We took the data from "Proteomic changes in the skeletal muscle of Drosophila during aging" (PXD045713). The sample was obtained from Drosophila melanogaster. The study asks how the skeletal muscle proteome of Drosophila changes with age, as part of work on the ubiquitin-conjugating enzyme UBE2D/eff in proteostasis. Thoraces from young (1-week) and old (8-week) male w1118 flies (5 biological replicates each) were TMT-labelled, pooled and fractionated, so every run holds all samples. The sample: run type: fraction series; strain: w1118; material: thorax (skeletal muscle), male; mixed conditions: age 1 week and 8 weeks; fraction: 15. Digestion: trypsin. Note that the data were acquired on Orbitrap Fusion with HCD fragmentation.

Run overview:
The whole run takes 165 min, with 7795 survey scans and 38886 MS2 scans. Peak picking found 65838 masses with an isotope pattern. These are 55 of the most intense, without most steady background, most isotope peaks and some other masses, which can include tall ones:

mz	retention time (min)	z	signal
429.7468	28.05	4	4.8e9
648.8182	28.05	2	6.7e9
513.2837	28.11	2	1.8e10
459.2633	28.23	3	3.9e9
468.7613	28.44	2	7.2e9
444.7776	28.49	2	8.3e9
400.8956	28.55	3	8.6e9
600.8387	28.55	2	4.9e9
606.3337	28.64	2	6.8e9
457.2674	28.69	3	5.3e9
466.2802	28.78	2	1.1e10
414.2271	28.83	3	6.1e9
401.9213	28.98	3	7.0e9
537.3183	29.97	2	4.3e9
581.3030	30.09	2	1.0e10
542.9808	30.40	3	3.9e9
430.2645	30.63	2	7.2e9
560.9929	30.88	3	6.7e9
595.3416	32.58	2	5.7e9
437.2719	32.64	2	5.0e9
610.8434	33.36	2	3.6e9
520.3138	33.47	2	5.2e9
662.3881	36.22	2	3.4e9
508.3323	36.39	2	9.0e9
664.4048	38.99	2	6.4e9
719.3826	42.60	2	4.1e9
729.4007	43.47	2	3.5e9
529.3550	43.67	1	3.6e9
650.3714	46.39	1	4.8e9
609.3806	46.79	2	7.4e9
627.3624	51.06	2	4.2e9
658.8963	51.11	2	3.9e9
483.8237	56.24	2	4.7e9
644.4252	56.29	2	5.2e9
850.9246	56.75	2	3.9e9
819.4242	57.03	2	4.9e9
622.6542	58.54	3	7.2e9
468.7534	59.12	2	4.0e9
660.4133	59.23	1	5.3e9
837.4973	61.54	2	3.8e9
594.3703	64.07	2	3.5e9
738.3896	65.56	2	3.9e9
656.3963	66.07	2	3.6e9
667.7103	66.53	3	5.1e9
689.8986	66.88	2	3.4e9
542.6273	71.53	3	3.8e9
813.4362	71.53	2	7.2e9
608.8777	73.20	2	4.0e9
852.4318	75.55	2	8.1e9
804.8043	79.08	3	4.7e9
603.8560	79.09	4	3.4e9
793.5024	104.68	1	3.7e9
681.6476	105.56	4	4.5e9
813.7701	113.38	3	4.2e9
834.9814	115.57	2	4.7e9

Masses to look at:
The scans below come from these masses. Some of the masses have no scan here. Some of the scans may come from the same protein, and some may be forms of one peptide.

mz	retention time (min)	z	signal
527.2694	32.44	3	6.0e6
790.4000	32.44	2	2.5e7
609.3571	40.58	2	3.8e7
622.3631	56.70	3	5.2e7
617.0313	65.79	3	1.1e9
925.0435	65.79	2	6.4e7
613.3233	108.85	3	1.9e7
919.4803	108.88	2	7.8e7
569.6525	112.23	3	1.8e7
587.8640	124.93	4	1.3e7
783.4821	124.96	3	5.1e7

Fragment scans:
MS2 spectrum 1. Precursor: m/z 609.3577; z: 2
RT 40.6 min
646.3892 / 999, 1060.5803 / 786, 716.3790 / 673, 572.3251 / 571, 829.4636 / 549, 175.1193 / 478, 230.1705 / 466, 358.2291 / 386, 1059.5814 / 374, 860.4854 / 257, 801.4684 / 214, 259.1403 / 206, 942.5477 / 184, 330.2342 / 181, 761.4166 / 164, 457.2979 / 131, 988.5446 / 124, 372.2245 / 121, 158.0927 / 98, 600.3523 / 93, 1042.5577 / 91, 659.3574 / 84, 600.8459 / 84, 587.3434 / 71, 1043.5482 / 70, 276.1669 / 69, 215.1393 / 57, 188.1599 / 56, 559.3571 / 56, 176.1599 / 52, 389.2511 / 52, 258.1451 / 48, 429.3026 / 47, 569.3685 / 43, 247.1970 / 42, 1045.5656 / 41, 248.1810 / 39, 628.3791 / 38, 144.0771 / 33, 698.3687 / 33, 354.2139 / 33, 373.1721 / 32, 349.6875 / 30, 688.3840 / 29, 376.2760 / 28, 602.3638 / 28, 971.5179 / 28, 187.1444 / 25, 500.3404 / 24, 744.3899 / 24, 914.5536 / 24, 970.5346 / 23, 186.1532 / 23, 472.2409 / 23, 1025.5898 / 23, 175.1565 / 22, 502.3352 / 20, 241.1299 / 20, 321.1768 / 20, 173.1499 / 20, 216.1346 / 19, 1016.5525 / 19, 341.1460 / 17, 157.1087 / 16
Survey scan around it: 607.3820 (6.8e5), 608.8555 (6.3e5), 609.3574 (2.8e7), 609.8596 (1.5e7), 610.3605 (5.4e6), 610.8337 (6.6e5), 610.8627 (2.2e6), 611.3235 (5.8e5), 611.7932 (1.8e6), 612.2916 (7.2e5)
Peak labels: 157.1087 -> y(1)-H2O, 158.0927 -> y(1)-NH3, 175.1193 -> y(1), 187.1444 -> LT-CO internal, 215.1393 -> LT internal, 230.1705 -> cleaved tag, 258.1451 -> SGI internal, 259.1403 -> y(2)-NH3, 276.1669 -> y(2), 330.2342 -> a(1), 358.2291 -> b(1), 372.2245 -> y(3)-NH3, 373.1721 -> DSGI internal, 389.2511 -> y(3), 429.3026 -> a(2), 457.2979 -> b(2), 502.3352 -> y(4), 559.3571 -> y(5), 572.3251 -> b(3), 600.3523 -> parent-H2O++, 600.8459 -> parent-NH3++, 628.3791 -> y(6)-H2O, 646.3892 -> y(6), 659.3574 -> b(4), 688.3840 -> a(5), 698.3687 -> b(5)-H2O, 716.3790 -> b(5), 744.3899 -> y(7)-NH3, 761.4166 -> y(7), 801.4684 -> a(6), 829.4636 -> b(6), 860.4854 -> y(8), 914.5536 -> a(7), 942.5477 -> b(7), 1025.5898 -> b(8)-H2O
Ranking: {"[TMT6plex]-QVDSGILTR": 0.99}

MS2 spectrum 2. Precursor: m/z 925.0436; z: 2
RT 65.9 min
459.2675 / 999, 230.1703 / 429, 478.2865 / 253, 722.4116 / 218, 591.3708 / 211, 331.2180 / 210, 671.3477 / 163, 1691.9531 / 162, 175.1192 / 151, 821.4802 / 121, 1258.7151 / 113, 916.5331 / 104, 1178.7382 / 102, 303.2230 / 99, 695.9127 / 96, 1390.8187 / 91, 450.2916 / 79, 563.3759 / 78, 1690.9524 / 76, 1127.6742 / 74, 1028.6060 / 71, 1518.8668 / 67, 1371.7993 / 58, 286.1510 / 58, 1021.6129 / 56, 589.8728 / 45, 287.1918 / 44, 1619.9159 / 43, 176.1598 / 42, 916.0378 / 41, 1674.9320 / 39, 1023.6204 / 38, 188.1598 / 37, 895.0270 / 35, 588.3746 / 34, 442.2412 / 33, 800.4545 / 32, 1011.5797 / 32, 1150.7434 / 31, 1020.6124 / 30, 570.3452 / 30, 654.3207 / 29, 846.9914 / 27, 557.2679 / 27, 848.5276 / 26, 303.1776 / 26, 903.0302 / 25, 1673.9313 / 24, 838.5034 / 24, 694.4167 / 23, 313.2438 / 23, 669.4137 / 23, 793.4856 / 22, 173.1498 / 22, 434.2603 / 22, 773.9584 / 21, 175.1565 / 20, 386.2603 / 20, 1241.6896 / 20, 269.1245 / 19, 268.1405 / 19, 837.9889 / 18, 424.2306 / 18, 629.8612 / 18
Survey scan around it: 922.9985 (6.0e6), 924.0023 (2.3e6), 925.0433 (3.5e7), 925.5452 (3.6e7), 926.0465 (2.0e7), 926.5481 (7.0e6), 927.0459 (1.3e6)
Peak labels: 175.1192 -> y(1), 230.1703 -> cleaved tag, 286.1510 -> y(2)-NH3, 303.1776 -> y(2), 303.2230 -> a(1), 331.2180 -> b(1), 442.2412 -> y(4)-NH3, 450.2916 -> a(2), 459.2675 -> y(4), 478.2865 -> b(2), 557.2679 -> y(5)-NH3, 563.3759 -> a(3), 570.3452 -> K[TMT6plex]PD internal, 588.3746 -> MVK[TMT6plex] internal, 589.8728 -> b(6)++, 591.3708 -> b(3), 629.8612 -> y(9)++, 654.3207 -> y(6)-NH3, 669.4137 -> VK[TMT6plex]PD internal, 671.3477 -> y(6), 694.4167 -> a(4), 695.9127 -> b(8)++, 722.4116 -> b(4), 773.9584 -> b(10)++, 793.4856 -> a(5), 821.4802 -> b(5), 837.9889 -> b(11)++, 916.0378 -> parent-H2O++, 916.5331 -> parent-NH3++, 1011.5797 -> y(7)-NH3, 1028.6060 -> y(7), 1127.6742 -> y(8), 1150.7434 -> a(6), 1178.7382 -> b(6), 1241.6896 -> y(9)-NH3, 1258.7151 -> y(9), 1371.7993 -> y(10), 1390.8187 -> b(8), 1518.8668 -> y(11)
Ranking: {"[TMT6plex]-TFIMVK[TMT6plex]PDGVQR": 0.99}

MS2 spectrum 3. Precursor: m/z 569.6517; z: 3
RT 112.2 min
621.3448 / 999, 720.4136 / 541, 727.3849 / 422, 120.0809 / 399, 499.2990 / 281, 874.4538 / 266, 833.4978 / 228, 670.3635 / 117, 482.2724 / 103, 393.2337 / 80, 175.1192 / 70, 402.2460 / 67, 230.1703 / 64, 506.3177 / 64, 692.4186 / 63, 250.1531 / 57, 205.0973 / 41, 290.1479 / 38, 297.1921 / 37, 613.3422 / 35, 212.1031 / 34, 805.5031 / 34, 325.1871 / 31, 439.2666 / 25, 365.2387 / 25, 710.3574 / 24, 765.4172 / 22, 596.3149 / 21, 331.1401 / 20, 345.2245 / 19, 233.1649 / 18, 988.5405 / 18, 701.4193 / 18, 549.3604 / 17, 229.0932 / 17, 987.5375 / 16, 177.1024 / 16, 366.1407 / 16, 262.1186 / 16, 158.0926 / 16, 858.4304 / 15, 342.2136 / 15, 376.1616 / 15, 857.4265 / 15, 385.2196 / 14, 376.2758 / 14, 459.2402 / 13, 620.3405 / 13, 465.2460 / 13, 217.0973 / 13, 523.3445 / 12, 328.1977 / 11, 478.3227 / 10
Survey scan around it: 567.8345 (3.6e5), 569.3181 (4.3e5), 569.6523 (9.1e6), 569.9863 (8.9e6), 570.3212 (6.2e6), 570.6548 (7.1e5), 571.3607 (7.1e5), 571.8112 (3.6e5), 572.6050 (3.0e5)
Peak labels: 120.0809 -> immonium F, 158.0926 -> y(1)-NH3, 175.1192 -> y(1), 177.1024 -> FG-CO internal, 205.0973 -> FG internal, 212.1031 -> NP internal, 229.0932 -> GGN internal, 230.1703 -> cleaved tag, 250.1531 -> y(5)++, 262.1186 -> FGG internal, 325.1871 -> PGGL internal, 328.1977 -> y(3)-NH3, 345.2245 -> y(3), 365.2387 -> a(1), 376.1616 -> FGGN internal, 385.2196 -> y(4)-NH3, 393.2337 -> b(1), 402.2460 -> y(4), 478.3227 -> a(2), 482.2724 -> y(5)-NH3, 499.2990 -> y(5), 506.3177 -> b(2), 596.3149 -> y(6)-NH3, 613.3422 -> y(6), 621.3448 -> b(3), 670.3635 -> y(7), 692.4186 -> a(4), 710.3574 -> y(8)-NH3, 720.4136 -> b(4), 727.3849 -> y(8), 805.5031 -> a(5), 833.4978 -> b(5), 857.4265 -> y(9)-NH3, 858.4304 -> y(9)-NH3 isotope, 874.4538 -> y(9), 987.5375 -> y(10), 988.5405 -> y(10) isotope
Ranking: {"[TMT6plex]-YLDVLFGGNPGGLR": 0.99}

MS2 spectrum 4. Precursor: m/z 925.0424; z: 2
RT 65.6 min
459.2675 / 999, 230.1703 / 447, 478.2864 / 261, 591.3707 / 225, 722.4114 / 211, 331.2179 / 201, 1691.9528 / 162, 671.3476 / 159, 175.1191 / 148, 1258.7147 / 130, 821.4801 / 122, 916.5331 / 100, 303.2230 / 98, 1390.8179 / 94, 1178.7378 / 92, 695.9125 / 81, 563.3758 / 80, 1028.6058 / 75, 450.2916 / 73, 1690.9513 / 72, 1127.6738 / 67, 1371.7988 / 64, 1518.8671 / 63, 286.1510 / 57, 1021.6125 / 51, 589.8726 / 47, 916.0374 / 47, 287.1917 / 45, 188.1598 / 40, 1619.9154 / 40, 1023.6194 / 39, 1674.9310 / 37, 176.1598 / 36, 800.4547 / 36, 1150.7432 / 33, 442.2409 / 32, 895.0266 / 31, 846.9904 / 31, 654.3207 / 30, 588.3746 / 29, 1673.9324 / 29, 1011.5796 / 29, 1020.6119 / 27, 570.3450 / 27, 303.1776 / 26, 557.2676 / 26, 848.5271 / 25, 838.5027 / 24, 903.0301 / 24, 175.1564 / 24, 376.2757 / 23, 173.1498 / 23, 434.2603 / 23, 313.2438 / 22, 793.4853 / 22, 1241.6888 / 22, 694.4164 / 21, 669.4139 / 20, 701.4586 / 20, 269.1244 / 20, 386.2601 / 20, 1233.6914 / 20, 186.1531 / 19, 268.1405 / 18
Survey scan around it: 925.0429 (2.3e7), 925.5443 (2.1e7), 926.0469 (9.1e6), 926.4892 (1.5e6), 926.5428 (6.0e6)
The same precursor as scan 2 and at about the same time. The peaks in common include scan 2's y(2), y(4), y(6), y(7), y(8), y(9), y(10) and y(11).
Peak labels: 175.1191 -> y(1), 230.1703 -> cleaved tag, 286.1510 -> y(2)-NH3, 303.1776 -> y(2), 303.2230 -> a(1), 331.2179 -> b(1), 442.2409 -> y(4)-NH3, 450.2916 -> a(2), 459.2675 -> y(4), 478.2864 -> b(2), 557.2676 -> y(5)-NH3, 563.3758 -> a(3), 570.3450 -> K[TMT6plex]PD internal, 588.3746 -> MVK[TMT6plex] internal, 589.8726 -> b(6)++, 591.3707 -> b(3), 654.3207 -> y(6)-NH3, 669.4139 -> VK[TMT6plex]PD internal, 671.3476 -> y(6), 694.4164 -> a(4), 695.9125 -> b(8)++, 701.4586 -> IMVK[TMT6plex] internal, 722.4114 -> b(4), 793.4853 -> a(5), 821.4801 -> b(5), 916.0374 -> parent-H2O++, 916.5331 -> parent-NH3++, 1011.5796 -> y(7)-NH3, 1028.6058 -> y(7), 1127.6738 -> y(8), 1150.7432 -> a(6), 1178.7378 -> b(6), 1241.6888 -> y(9)-NH3, 1258.7147 -> y(9), 1371.7988 -> y(10), 1390.8179 -> b(8), 1518.8671 -> y(11)
Ranking: {"[TMT6plex]-TFIMVK[TMT6plex]PDGVQR": 0.99}

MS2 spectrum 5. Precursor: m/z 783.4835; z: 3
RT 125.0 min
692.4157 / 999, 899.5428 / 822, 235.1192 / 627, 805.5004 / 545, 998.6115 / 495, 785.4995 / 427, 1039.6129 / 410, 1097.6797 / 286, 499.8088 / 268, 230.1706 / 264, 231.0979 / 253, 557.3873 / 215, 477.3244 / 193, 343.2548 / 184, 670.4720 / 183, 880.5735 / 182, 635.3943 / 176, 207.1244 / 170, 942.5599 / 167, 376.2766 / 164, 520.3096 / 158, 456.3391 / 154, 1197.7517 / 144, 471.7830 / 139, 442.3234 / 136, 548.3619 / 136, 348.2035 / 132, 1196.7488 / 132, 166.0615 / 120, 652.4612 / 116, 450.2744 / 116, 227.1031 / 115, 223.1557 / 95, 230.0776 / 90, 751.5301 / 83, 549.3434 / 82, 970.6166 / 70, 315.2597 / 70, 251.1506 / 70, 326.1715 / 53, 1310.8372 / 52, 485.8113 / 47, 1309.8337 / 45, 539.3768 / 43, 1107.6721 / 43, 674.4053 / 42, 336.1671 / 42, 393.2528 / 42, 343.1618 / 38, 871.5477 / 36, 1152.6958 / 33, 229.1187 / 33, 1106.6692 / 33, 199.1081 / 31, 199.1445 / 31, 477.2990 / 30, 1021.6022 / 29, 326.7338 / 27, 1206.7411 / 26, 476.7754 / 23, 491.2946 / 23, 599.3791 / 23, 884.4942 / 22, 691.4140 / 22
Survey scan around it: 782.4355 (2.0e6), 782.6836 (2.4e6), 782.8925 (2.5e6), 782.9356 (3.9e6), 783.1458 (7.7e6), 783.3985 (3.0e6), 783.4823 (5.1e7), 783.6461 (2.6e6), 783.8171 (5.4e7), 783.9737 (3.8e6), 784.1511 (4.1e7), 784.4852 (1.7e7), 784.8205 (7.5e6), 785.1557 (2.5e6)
Peak labels: 199.1445 -> VV internal, 207.1244 -> PH-CO internal, 223.1557 -> HI-CO internal, 229.1187 -> LD internal, 230.0776 -> DN internal, 230.1706 -> cleaved tag, 235.1192 -> PH internal, 251.1506 -> HI internal, 315.2597 -> a(1), 343.1618 -> LDN internal, 343.2548 -> b(1), 348.2035 -> LPH internal, 376.2766 -> y(1), 456.3391 -> b(2), 471.7830 -> y(7)++, 477.3244 -> y(2), 520.3096 -> y(8)++, 539.3768 -> b(3)-H2O, 548.3619 -> y(3), 557.3873 -> b(3), 635.3943 -> y(4), 652.4612 -> b(4)-H2O, 670.4720 -> b(4), 674.4053 -> y(5)-H2O, 692.4157 -> y(5), 785.4995 -> b(5), 805.5004 -> y(6), 871.5477 -> a(6), 899.5428 -> b(6), 942.5599 -> y(7), 970.6166 -> a(7), 998.6115 -> b(7), 1021.6022 -> y(8)-H2O, 1039.6129 -> y(8), 1097.6797 -> b(8), 1152.6958 -> y(9), 1196.7488 -> b(9), 1197.7517 -> b(9) isotope, 1309.8337 -> b(10), 1310.8372 -> b(10) isotope
Ranking: {"[TMT6plex]-LLTLDNVVVLPHIGSATK[TMT6plex]": 0.99}

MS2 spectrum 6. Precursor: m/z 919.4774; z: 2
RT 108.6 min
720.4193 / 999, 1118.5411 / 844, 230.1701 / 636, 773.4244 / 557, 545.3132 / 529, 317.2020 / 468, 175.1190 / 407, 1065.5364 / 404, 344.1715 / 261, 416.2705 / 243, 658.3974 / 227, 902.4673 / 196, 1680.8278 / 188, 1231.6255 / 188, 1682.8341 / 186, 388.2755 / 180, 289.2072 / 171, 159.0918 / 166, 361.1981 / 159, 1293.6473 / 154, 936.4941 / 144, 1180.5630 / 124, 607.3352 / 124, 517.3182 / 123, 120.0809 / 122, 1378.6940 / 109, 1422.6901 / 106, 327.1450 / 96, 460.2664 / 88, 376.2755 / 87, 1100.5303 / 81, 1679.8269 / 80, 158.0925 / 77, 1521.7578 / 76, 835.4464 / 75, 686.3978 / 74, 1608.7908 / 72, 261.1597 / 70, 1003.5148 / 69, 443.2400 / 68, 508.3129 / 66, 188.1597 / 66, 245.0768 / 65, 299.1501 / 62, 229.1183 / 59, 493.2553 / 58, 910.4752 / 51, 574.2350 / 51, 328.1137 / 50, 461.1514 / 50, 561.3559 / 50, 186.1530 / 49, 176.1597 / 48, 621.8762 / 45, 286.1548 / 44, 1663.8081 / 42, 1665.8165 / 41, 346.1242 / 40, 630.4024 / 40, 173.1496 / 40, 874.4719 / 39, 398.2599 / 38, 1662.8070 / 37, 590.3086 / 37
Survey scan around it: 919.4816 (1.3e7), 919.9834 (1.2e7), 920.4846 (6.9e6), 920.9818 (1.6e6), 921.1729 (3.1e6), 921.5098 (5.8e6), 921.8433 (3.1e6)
Peak labels: 120.0809 -> immonium F, 158.0925 -> y(1)-NH3, 159.0918 -> immonium W, 175.1190 -> y(1), 229.1183 -> VE internal, 230.1701 -> cleaved tag, 245.0768 -> DE internal, 261.1597 -> IF internal, 286.1548 -> VW internal, 289.2072 -> a(1), 317.2020 -> b(1), 328.1137 -> DET-H2O internal, 344.1715 -> y(2)-NH3, 346.1242 -> DET internal, 361.1981 -> y(2), 388.2755 -> a(2), 398.2599 -> b(2)-H2O, 416.2705 -> b(2), 443.2400 -> y(3)-NH3, 460.2664 -> y(3), 461.1514 -> DETD internal, 517.3182 -> a(3), 545.3132 -> b(3), 590.3086 -> y(4)-NH3, 607.3352 -> y(4), 630.4024 -> a(4), 658.3974 -> b(4), 720.4193 -> y(5), 773.4244 -> b(5), 835.4464 -> y(6), 874.4719 -> a(6), 902.4673 -> b(6), 910.4752 -> parent-H2O++, 936.4941 -> y(7), 1003.5148 -> b(7), 1065.5364 -> y(8), 1100.5303 -> b(8)-H2O, 1118.5411 -> b(8), 1180.5630 -> y(9), 1231.6255 -> b(9), 1293.6473 -> y(10), 1378.6940 -> b(10), 1422.6901 -> y(11), 1521.7578 -> y(12)
Ranking: {"[TMT6plex]-SVELDETDIFVWR": 0.99}

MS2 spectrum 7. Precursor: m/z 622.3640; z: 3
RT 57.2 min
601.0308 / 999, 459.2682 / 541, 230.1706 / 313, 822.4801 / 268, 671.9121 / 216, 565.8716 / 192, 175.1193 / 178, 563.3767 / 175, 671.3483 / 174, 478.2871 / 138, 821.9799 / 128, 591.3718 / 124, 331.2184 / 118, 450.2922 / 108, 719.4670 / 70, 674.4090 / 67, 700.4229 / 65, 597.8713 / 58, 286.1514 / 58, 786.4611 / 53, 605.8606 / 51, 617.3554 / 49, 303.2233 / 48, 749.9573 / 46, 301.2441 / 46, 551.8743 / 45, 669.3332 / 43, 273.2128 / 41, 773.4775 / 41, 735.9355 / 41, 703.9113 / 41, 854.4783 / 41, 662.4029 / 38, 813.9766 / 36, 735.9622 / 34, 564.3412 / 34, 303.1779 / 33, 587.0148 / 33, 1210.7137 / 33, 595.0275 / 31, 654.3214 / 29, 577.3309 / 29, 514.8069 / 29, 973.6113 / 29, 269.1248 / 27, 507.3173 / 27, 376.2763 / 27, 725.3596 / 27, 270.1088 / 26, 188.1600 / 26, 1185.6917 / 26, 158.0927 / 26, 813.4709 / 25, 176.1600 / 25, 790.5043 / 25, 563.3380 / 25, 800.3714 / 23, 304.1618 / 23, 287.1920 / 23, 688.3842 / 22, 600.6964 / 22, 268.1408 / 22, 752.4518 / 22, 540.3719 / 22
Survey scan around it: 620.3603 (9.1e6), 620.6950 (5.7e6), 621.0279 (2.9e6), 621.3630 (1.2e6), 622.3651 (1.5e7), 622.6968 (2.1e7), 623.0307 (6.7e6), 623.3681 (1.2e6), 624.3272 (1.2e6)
Relative to scan 2, the neutral mass is about 16.00 Da heavier. Shared peaks include scan 2's b(1), b(2), b(3), y(1), y(2), y(4) and y(6). Shifted by that mass, divided by the ion's charge: scan 2's b(6)++ to 597.8713, b(8)++ to 703.9113.
Peak labels: 158.0927 -> y(1)-NH3, 175.1193 -> y(1), 230.1706 -> cleaved tag, 270.1088 -> PDG internal, 286.1514 -> y(2)-NH3, 303.1779 -> y(2), 303.2233 -> a(1), 331.2184 -> b(1), 450.2922 -> a(2), 459.2682 -> y(4), 478.2871 -> b(2), 514.8069 -> y(7)++, 563.3767 -> a(3), 564.3412 -> y(8)++, 591.3718 -> b(3), 597.8713 -> b(6)++, 601.0308 -> parent-CH4SO+++, 654.3214 -> y(6)-NH3, 671.3483 -> y(6), 674.4090 -> b(4)-CH4SO, 703.9113 -> b(8)++, 773.4775 -> b(5)-CH4SO, 1210.7137 -> y(9)-CH4SO
Ranking: {"[TMT6plex]-TFIM[Oxidation]VK[TMT6plex]PDGVQR": 0.99}

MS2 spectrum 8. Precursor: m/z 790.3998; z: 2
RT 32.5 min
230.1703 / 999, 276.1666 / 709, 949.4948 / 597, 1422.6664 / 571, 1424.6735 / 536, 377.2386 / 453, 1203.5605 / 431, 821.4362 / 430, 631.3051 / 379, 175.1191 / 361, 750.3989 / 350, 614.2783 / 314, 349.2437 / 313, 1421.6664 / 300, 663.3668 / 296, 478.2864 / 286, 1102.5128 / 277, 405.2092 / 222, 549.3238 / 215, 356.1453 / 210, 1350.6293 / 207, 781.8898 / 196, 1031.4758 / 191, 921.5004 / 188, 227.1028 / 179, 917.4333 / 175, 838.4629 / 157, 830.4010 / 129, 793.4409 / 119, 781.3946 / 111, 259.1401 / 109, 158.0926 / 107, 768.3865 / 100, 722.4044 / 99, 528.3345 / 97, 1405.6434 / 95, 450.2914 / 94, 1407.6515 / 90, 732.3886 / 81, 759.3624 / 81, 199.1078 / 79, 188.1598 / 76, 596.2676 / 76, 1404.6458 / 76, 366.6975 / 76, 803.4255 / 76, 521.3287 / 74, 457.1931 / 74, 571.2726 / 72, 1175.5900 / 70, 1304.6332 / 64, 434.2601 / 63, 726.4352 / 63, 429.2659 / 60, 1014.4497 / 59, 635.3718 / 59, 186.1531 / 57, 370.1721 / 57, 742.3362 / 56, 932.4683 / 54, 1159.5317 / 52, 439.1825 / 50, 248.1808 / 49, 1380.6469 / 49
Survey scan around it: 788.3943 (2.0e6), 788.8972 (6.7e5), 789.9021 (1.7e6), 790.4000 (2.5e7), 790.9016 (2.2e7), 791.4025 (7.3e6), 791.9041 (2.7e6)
Peak labels: 158.0926 -> y(1)-NH3, 175.1191 -> y(1), 199.1078 -> PE-CO internal, 227.1028 -> PE internal, 230.1703 -> cleaved tag, 259.1401 -> y(2)-NH3, 276.1666 -> y(2), 349.2437 -> a(1), 356.1453 -> PEE internal, 377.2386 -> b(1), 405.2092 -> y(3), 450.2914 -> a(2), 457.1931 -> PEET internal, 478.2864 -> b(2), 521.3287 -> a(3), 549.3238 -> b(3), 614.2783 -> y(5)-NH3, 631.3051 -> y(5), 635.3718 -> a(4), 663.3668 -> b(4), 722.4044 -> a(5), 732.3886 -> b(5)-H2O, 742.3362 -> y(6)-NH3, 750.3989 -> b(5), 759.3624 -> y(6), 781.3946 -> parent-H2O++, 781.8898 -> parent-NH3++, 793.4409 -> a(6), 803.4255 -> b(6)-H2O, 821.4362 -> b(6), 830.4010 -> y(7), 917.4333 -> y(8), 921.5004 -> a(7), 932.4683 -> b(7)-NH3, 949.4948 -> b(7), 1014.4497 -> y(9)-NH3, 1031.4758 -> y(9), 1102.5128 -> y(10), 1175.5900 -> b(9), 1203.5605 -> y(11), 1304.6332 -> b(10)
Ranking: {"[TMT6plex]-FTANSAQPEETR": 0.99}

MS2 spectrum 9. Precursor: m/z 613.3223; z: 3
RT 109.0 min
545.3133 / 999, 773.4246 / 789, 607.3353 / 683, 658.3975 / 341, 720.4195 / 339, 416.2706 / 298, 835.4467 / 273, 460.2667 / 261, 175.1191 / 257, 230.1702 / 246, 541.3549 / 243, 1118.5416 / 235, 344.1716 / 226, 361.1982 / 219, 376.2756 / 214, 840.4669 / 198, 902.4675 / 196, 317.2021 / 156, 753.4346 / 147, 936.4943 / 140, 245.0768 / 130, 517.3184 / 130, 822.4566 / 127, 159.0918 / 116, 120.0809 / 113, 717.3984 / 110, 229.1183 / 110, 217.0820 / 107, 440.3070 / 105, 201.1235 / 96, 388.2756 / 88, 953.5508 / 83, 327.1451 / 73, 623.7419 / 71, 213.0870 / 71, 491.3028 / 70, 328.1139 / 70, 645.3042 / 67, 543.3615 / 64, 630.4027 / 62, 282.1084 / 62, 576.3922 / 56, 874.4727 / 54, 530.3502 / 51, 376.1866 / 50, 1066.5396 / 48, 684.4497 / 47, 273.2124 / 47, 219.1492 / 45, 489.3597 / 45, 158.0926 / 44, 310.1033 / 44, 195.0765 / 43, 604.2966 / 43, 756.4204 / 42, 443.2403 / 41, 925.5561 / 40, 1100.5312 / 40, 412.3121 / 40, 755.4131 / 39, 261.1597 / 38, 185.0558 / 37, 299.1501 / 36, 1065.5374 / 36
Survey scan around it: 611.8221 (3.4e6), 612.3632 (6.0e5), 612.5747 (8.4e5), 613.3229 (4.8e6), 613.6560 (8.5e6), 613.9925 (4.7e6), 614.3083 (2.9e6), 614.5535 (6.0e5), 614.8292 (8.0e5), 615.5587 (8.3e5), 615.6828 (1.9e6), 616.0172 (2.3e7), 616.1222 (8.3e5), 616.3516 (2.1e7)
The same neutral mass as scan 6, in a different charge state and at about the same time. Recurring here: scan 6's y(1), y(2), y(3), y(4), y(5), y(6), y(7) and y(8).
Peak labels: 120.0809 -> immonium F, 158.0926 -> y(1)-NH3, 159.0918 -> immonium W, 175.1191 -> y(1), 201.1235 -> VE-CO internal, 217.0820 -> TD internal, 229.1183 -> VE internal, 230.1702 -> cleaved tag, 245.0768 -> DE internal, 261.1597 -> IF internal, 317.2021 -> b(1), 344.1716 -> y(2)-NH3, 361.1982 -> y(2), 376.1866 -> DIF internal, 388.2756 -> a(2), 416.2706 -> b(2), 443.2403 -> y(3)-NH3, 460.2667 -> y(3), 517.3184 -> a(3), 545.3133 -> b(3), 607.3353 -> y(4), 630.4027 -> a(4), 658.3975 -> b(4), 720.4195 -> y(5), 755.4131 -> b(5)-H2O, 773.4246 -> b(5), 835.4467 -> y(6), 874.4727 -> a(6), 902.4675 -> b(6), 936.4943 -> y(7), 1065.5374 -> y(8), 1100.5312 -> b(8)-H2O, 1118.5416 -> b(8)
Ranking: {"[TMT6plex]-SVELDETDIFVWR": 0.99}

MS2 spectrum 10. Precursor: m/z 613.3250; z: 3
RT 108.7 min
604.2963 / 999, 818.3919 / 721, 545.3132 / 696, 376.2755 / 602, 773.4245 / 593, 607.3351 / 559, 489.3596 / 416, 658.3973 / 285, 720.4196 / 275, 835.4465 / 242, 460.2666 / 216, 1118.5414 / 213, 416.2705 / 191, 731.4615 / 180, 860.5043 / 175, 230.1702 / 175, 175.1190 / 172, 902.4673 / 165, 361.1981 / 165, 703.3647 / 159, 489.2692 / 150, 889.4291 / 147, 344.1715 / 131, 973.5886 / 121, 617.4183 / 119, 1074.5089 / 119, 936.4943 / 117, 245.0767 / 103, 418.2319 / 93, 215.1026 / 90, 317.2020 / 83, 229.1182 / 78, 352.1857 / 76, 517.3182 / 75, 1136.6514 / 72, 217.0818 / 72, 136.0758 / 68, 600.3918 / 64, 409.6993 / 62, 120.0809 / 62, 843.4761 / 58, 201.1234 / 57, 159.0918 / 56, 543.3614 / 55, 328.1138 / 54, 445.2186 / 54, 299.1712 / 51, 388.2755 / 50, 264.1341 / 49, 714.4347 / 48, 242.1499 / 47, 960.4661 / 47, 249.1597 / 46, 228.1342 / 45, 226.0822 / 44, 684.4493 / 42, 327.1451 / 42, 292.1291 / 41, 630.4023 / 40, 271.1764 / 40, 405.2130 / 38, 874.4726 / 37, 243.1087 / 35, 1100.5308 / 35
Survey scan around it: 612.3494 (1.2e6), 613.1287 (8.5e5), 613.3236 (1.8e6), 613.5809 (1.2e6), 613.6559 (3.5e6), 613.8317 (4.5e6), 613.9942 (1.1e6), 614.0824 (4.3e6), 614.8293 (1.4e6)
Same precursor as scan 9 and at about the same time. Shared peaks include that scan's b(8), y(1), y(2), y(3), y(4), y(5), y(6) and y(7).
Peak labels: 120.0809 -> immonium F, 159.0918 -> immonium W, 175.1190 -> y(1), 201.1234 -> VE-CO internal, 217.0818 -> TD internal, 229.1182 -> VE internal, 230.1702 -> cleaved tag, 245.0767 -> DE internal, 317.2020 -> b(1), 344.1715 -> y(2)-NH3, 361.1981 -> y(2), 388.2755 -> a(2), 416.2705 -> b(2), 460.2666 -> y(3), 517.3182 -> a(3), 545.3132 -> b(3), 607.3351 -> y(4), 630.4023 -> a(4), 658.3973 -> b(4), 720.4196 -> y(5), 773.4245 -> b(5), 835.4465 -> y(6), 874.4726 -> a(6), 902.4673 -> b(6), 936.4943 -> y(7), 1100.5308 -> b(8)-H2O, 1118.5414 -> b(8)
Ranking: {"[TMT6plex]-SVELDETDIFVWR": 0.99}

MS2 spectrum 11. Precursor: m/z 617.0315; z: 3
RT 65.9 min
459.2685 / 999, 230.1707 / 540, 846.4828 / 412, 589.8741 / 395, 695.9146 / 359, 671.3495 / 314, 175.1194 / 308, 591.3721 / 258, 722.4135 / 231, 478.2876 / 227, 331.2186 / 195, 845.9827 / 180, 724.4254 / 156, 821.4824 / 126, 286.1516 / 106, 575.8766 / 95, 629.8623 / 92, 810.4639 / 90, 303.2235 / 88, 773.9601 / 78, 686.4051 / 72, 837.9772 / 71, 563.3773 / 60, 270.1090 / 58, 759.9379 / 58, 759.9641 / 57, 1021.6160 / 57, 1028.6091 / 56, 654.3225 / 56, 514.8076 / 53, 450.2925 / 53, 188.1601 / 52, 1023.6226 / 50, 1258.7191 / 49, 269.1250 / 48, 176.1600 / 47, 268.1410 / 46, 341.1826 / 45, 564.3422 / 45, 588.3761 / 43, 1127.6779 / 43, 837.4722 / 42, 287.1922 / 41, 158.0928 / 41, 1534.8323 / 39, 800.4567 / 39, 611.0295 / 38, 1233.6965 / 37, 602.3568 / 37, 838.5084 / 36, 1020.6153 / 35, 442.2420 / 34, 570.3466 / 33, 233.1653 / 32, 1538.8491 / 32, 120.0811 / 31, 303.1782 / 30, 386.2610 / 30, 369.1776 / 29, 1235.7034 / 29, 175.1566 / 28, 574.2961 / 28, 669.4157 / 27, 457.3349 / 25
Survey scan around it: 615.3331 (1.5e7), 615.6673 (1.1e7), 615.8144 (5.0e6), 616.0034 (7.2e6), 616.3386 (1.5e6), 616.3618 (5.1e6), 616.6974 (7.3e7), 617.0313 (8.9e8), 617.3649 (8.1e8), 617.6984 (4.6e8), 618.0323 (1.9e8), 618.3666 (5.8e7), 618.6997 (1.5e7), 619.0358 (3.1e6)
Same neutral mass as scan 2, at another charge and at about the same time. The peaks in common include that scan's y(1), y(2), y(4), y(6), y(7), y(8), y(9) and y(9)++.
Peak labels: 120.0811 -> immonium F, 158.0928 -> y(1)-NH3, 175.1194 -> y(1), 230.1707 -> cleaved tag, 270.1090 -> PDG internal, 286.1516 -> y(2)-NH3, 303.1782 -> y(2), 303.2235 -> a(1), 331.2186 -> b(1), 369.1776 -> PDGV internal, 442.2420 -> y(4)-NH3, 450.2925 -> a(2), 457.3349 -> VK[TMT6plex] internal, 459.2685 -> y(4), 478.2876 -> b(2), 514.8076 -> y(7)++, 563.3773 -> a(3), 564.3422 -> y(8)++, 570.3466 -> K[TMT6plex]PD internal, 574.2961 -> y(5), 588.3761 -> MVK[TMT6plex] internal, 589.8741 -> b(6)++, 591.3721 -> b(3), 611.0295 -> parent-H2O+++, 629.8623 -> y(9)++, 654.3225 -> y(6)-NH3, 669.4157 -> VK[TMT6plex]PD internal, 671.3495 -> y(6), 686.4051 -> y(10)++, 695.9146 -> b(8)++, 722.4135 -> b(4), 724.4254 -> b(9)++, 759.9379 -> y(11)++, 773.9601 -> b(10)++, 821.4824 -> b(5), 1028.6091 -> y(7), 1127.6779 -> y(8), 1258.7191 -> y(9)
Ranking: {"[TMT6plex]-TFIMVK[TMT6plex]PDGVQR": 0.99}

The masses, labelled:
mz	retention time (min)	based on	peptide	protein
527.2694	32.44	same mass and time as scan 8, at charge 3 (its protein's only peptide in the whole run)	[TMT6plex]-FTANSAQPEETR	Membrin (rests on one peptide)
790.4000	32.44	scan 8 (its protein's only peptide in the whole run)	[TMT6plex]-FTANSAQPEETR	Membrin (rests on one peptide)
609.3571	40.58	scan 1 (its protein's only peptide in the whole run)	[TMT6plex]-QVDSGILTR	CtsF (rests on one peptide)
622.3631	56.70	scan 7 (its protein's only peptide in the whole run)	[TMT6plex]-TFIM[Oxidation]VK[TMT6plex]PDGVQR	awd (rests on one peptide)
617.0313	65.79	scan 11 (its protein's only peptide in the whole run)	[TMT6plex]-TFIMVK[TMT6plex]PDGVQR	awd (rests on one peptide)
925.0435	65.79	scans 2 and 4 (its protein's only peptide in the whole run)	[TMT6plex]-TFIMVK[TMT6plex]PDGVQR	awd (rests on one peptide)
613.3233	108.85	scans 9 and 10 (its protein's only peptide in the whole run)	[TMT6plex]-SVELDETDIFVWR	jagn (rests on one peptide)
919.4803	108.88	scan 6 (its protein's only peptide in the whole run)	[TMT6plex]-SVELDETDIFVWR	jagn (rests on one peptide)
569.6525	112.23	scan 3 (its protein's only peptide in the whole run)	[TMT6plex]-YLDVLFGGNPGGLR	Ebp (rests on one peptide)
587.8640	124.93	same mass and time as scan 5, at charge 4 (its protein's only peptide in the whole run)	[TMT6plex]-LLTLDNVVVLPHIGSATK[TMT6plex]	Glyoxylate reductase/hydroxypyruvate reductase (C6TP73) (rests on one peptide)
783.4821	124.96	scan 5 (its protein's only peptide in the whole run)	[TMT6plex]-LLTLDNVVVLPHIGSATK[TMT6plex]	Glyoxylate reductase/hydroxypyruvate reductase (C6TP73) (rests on one peptide)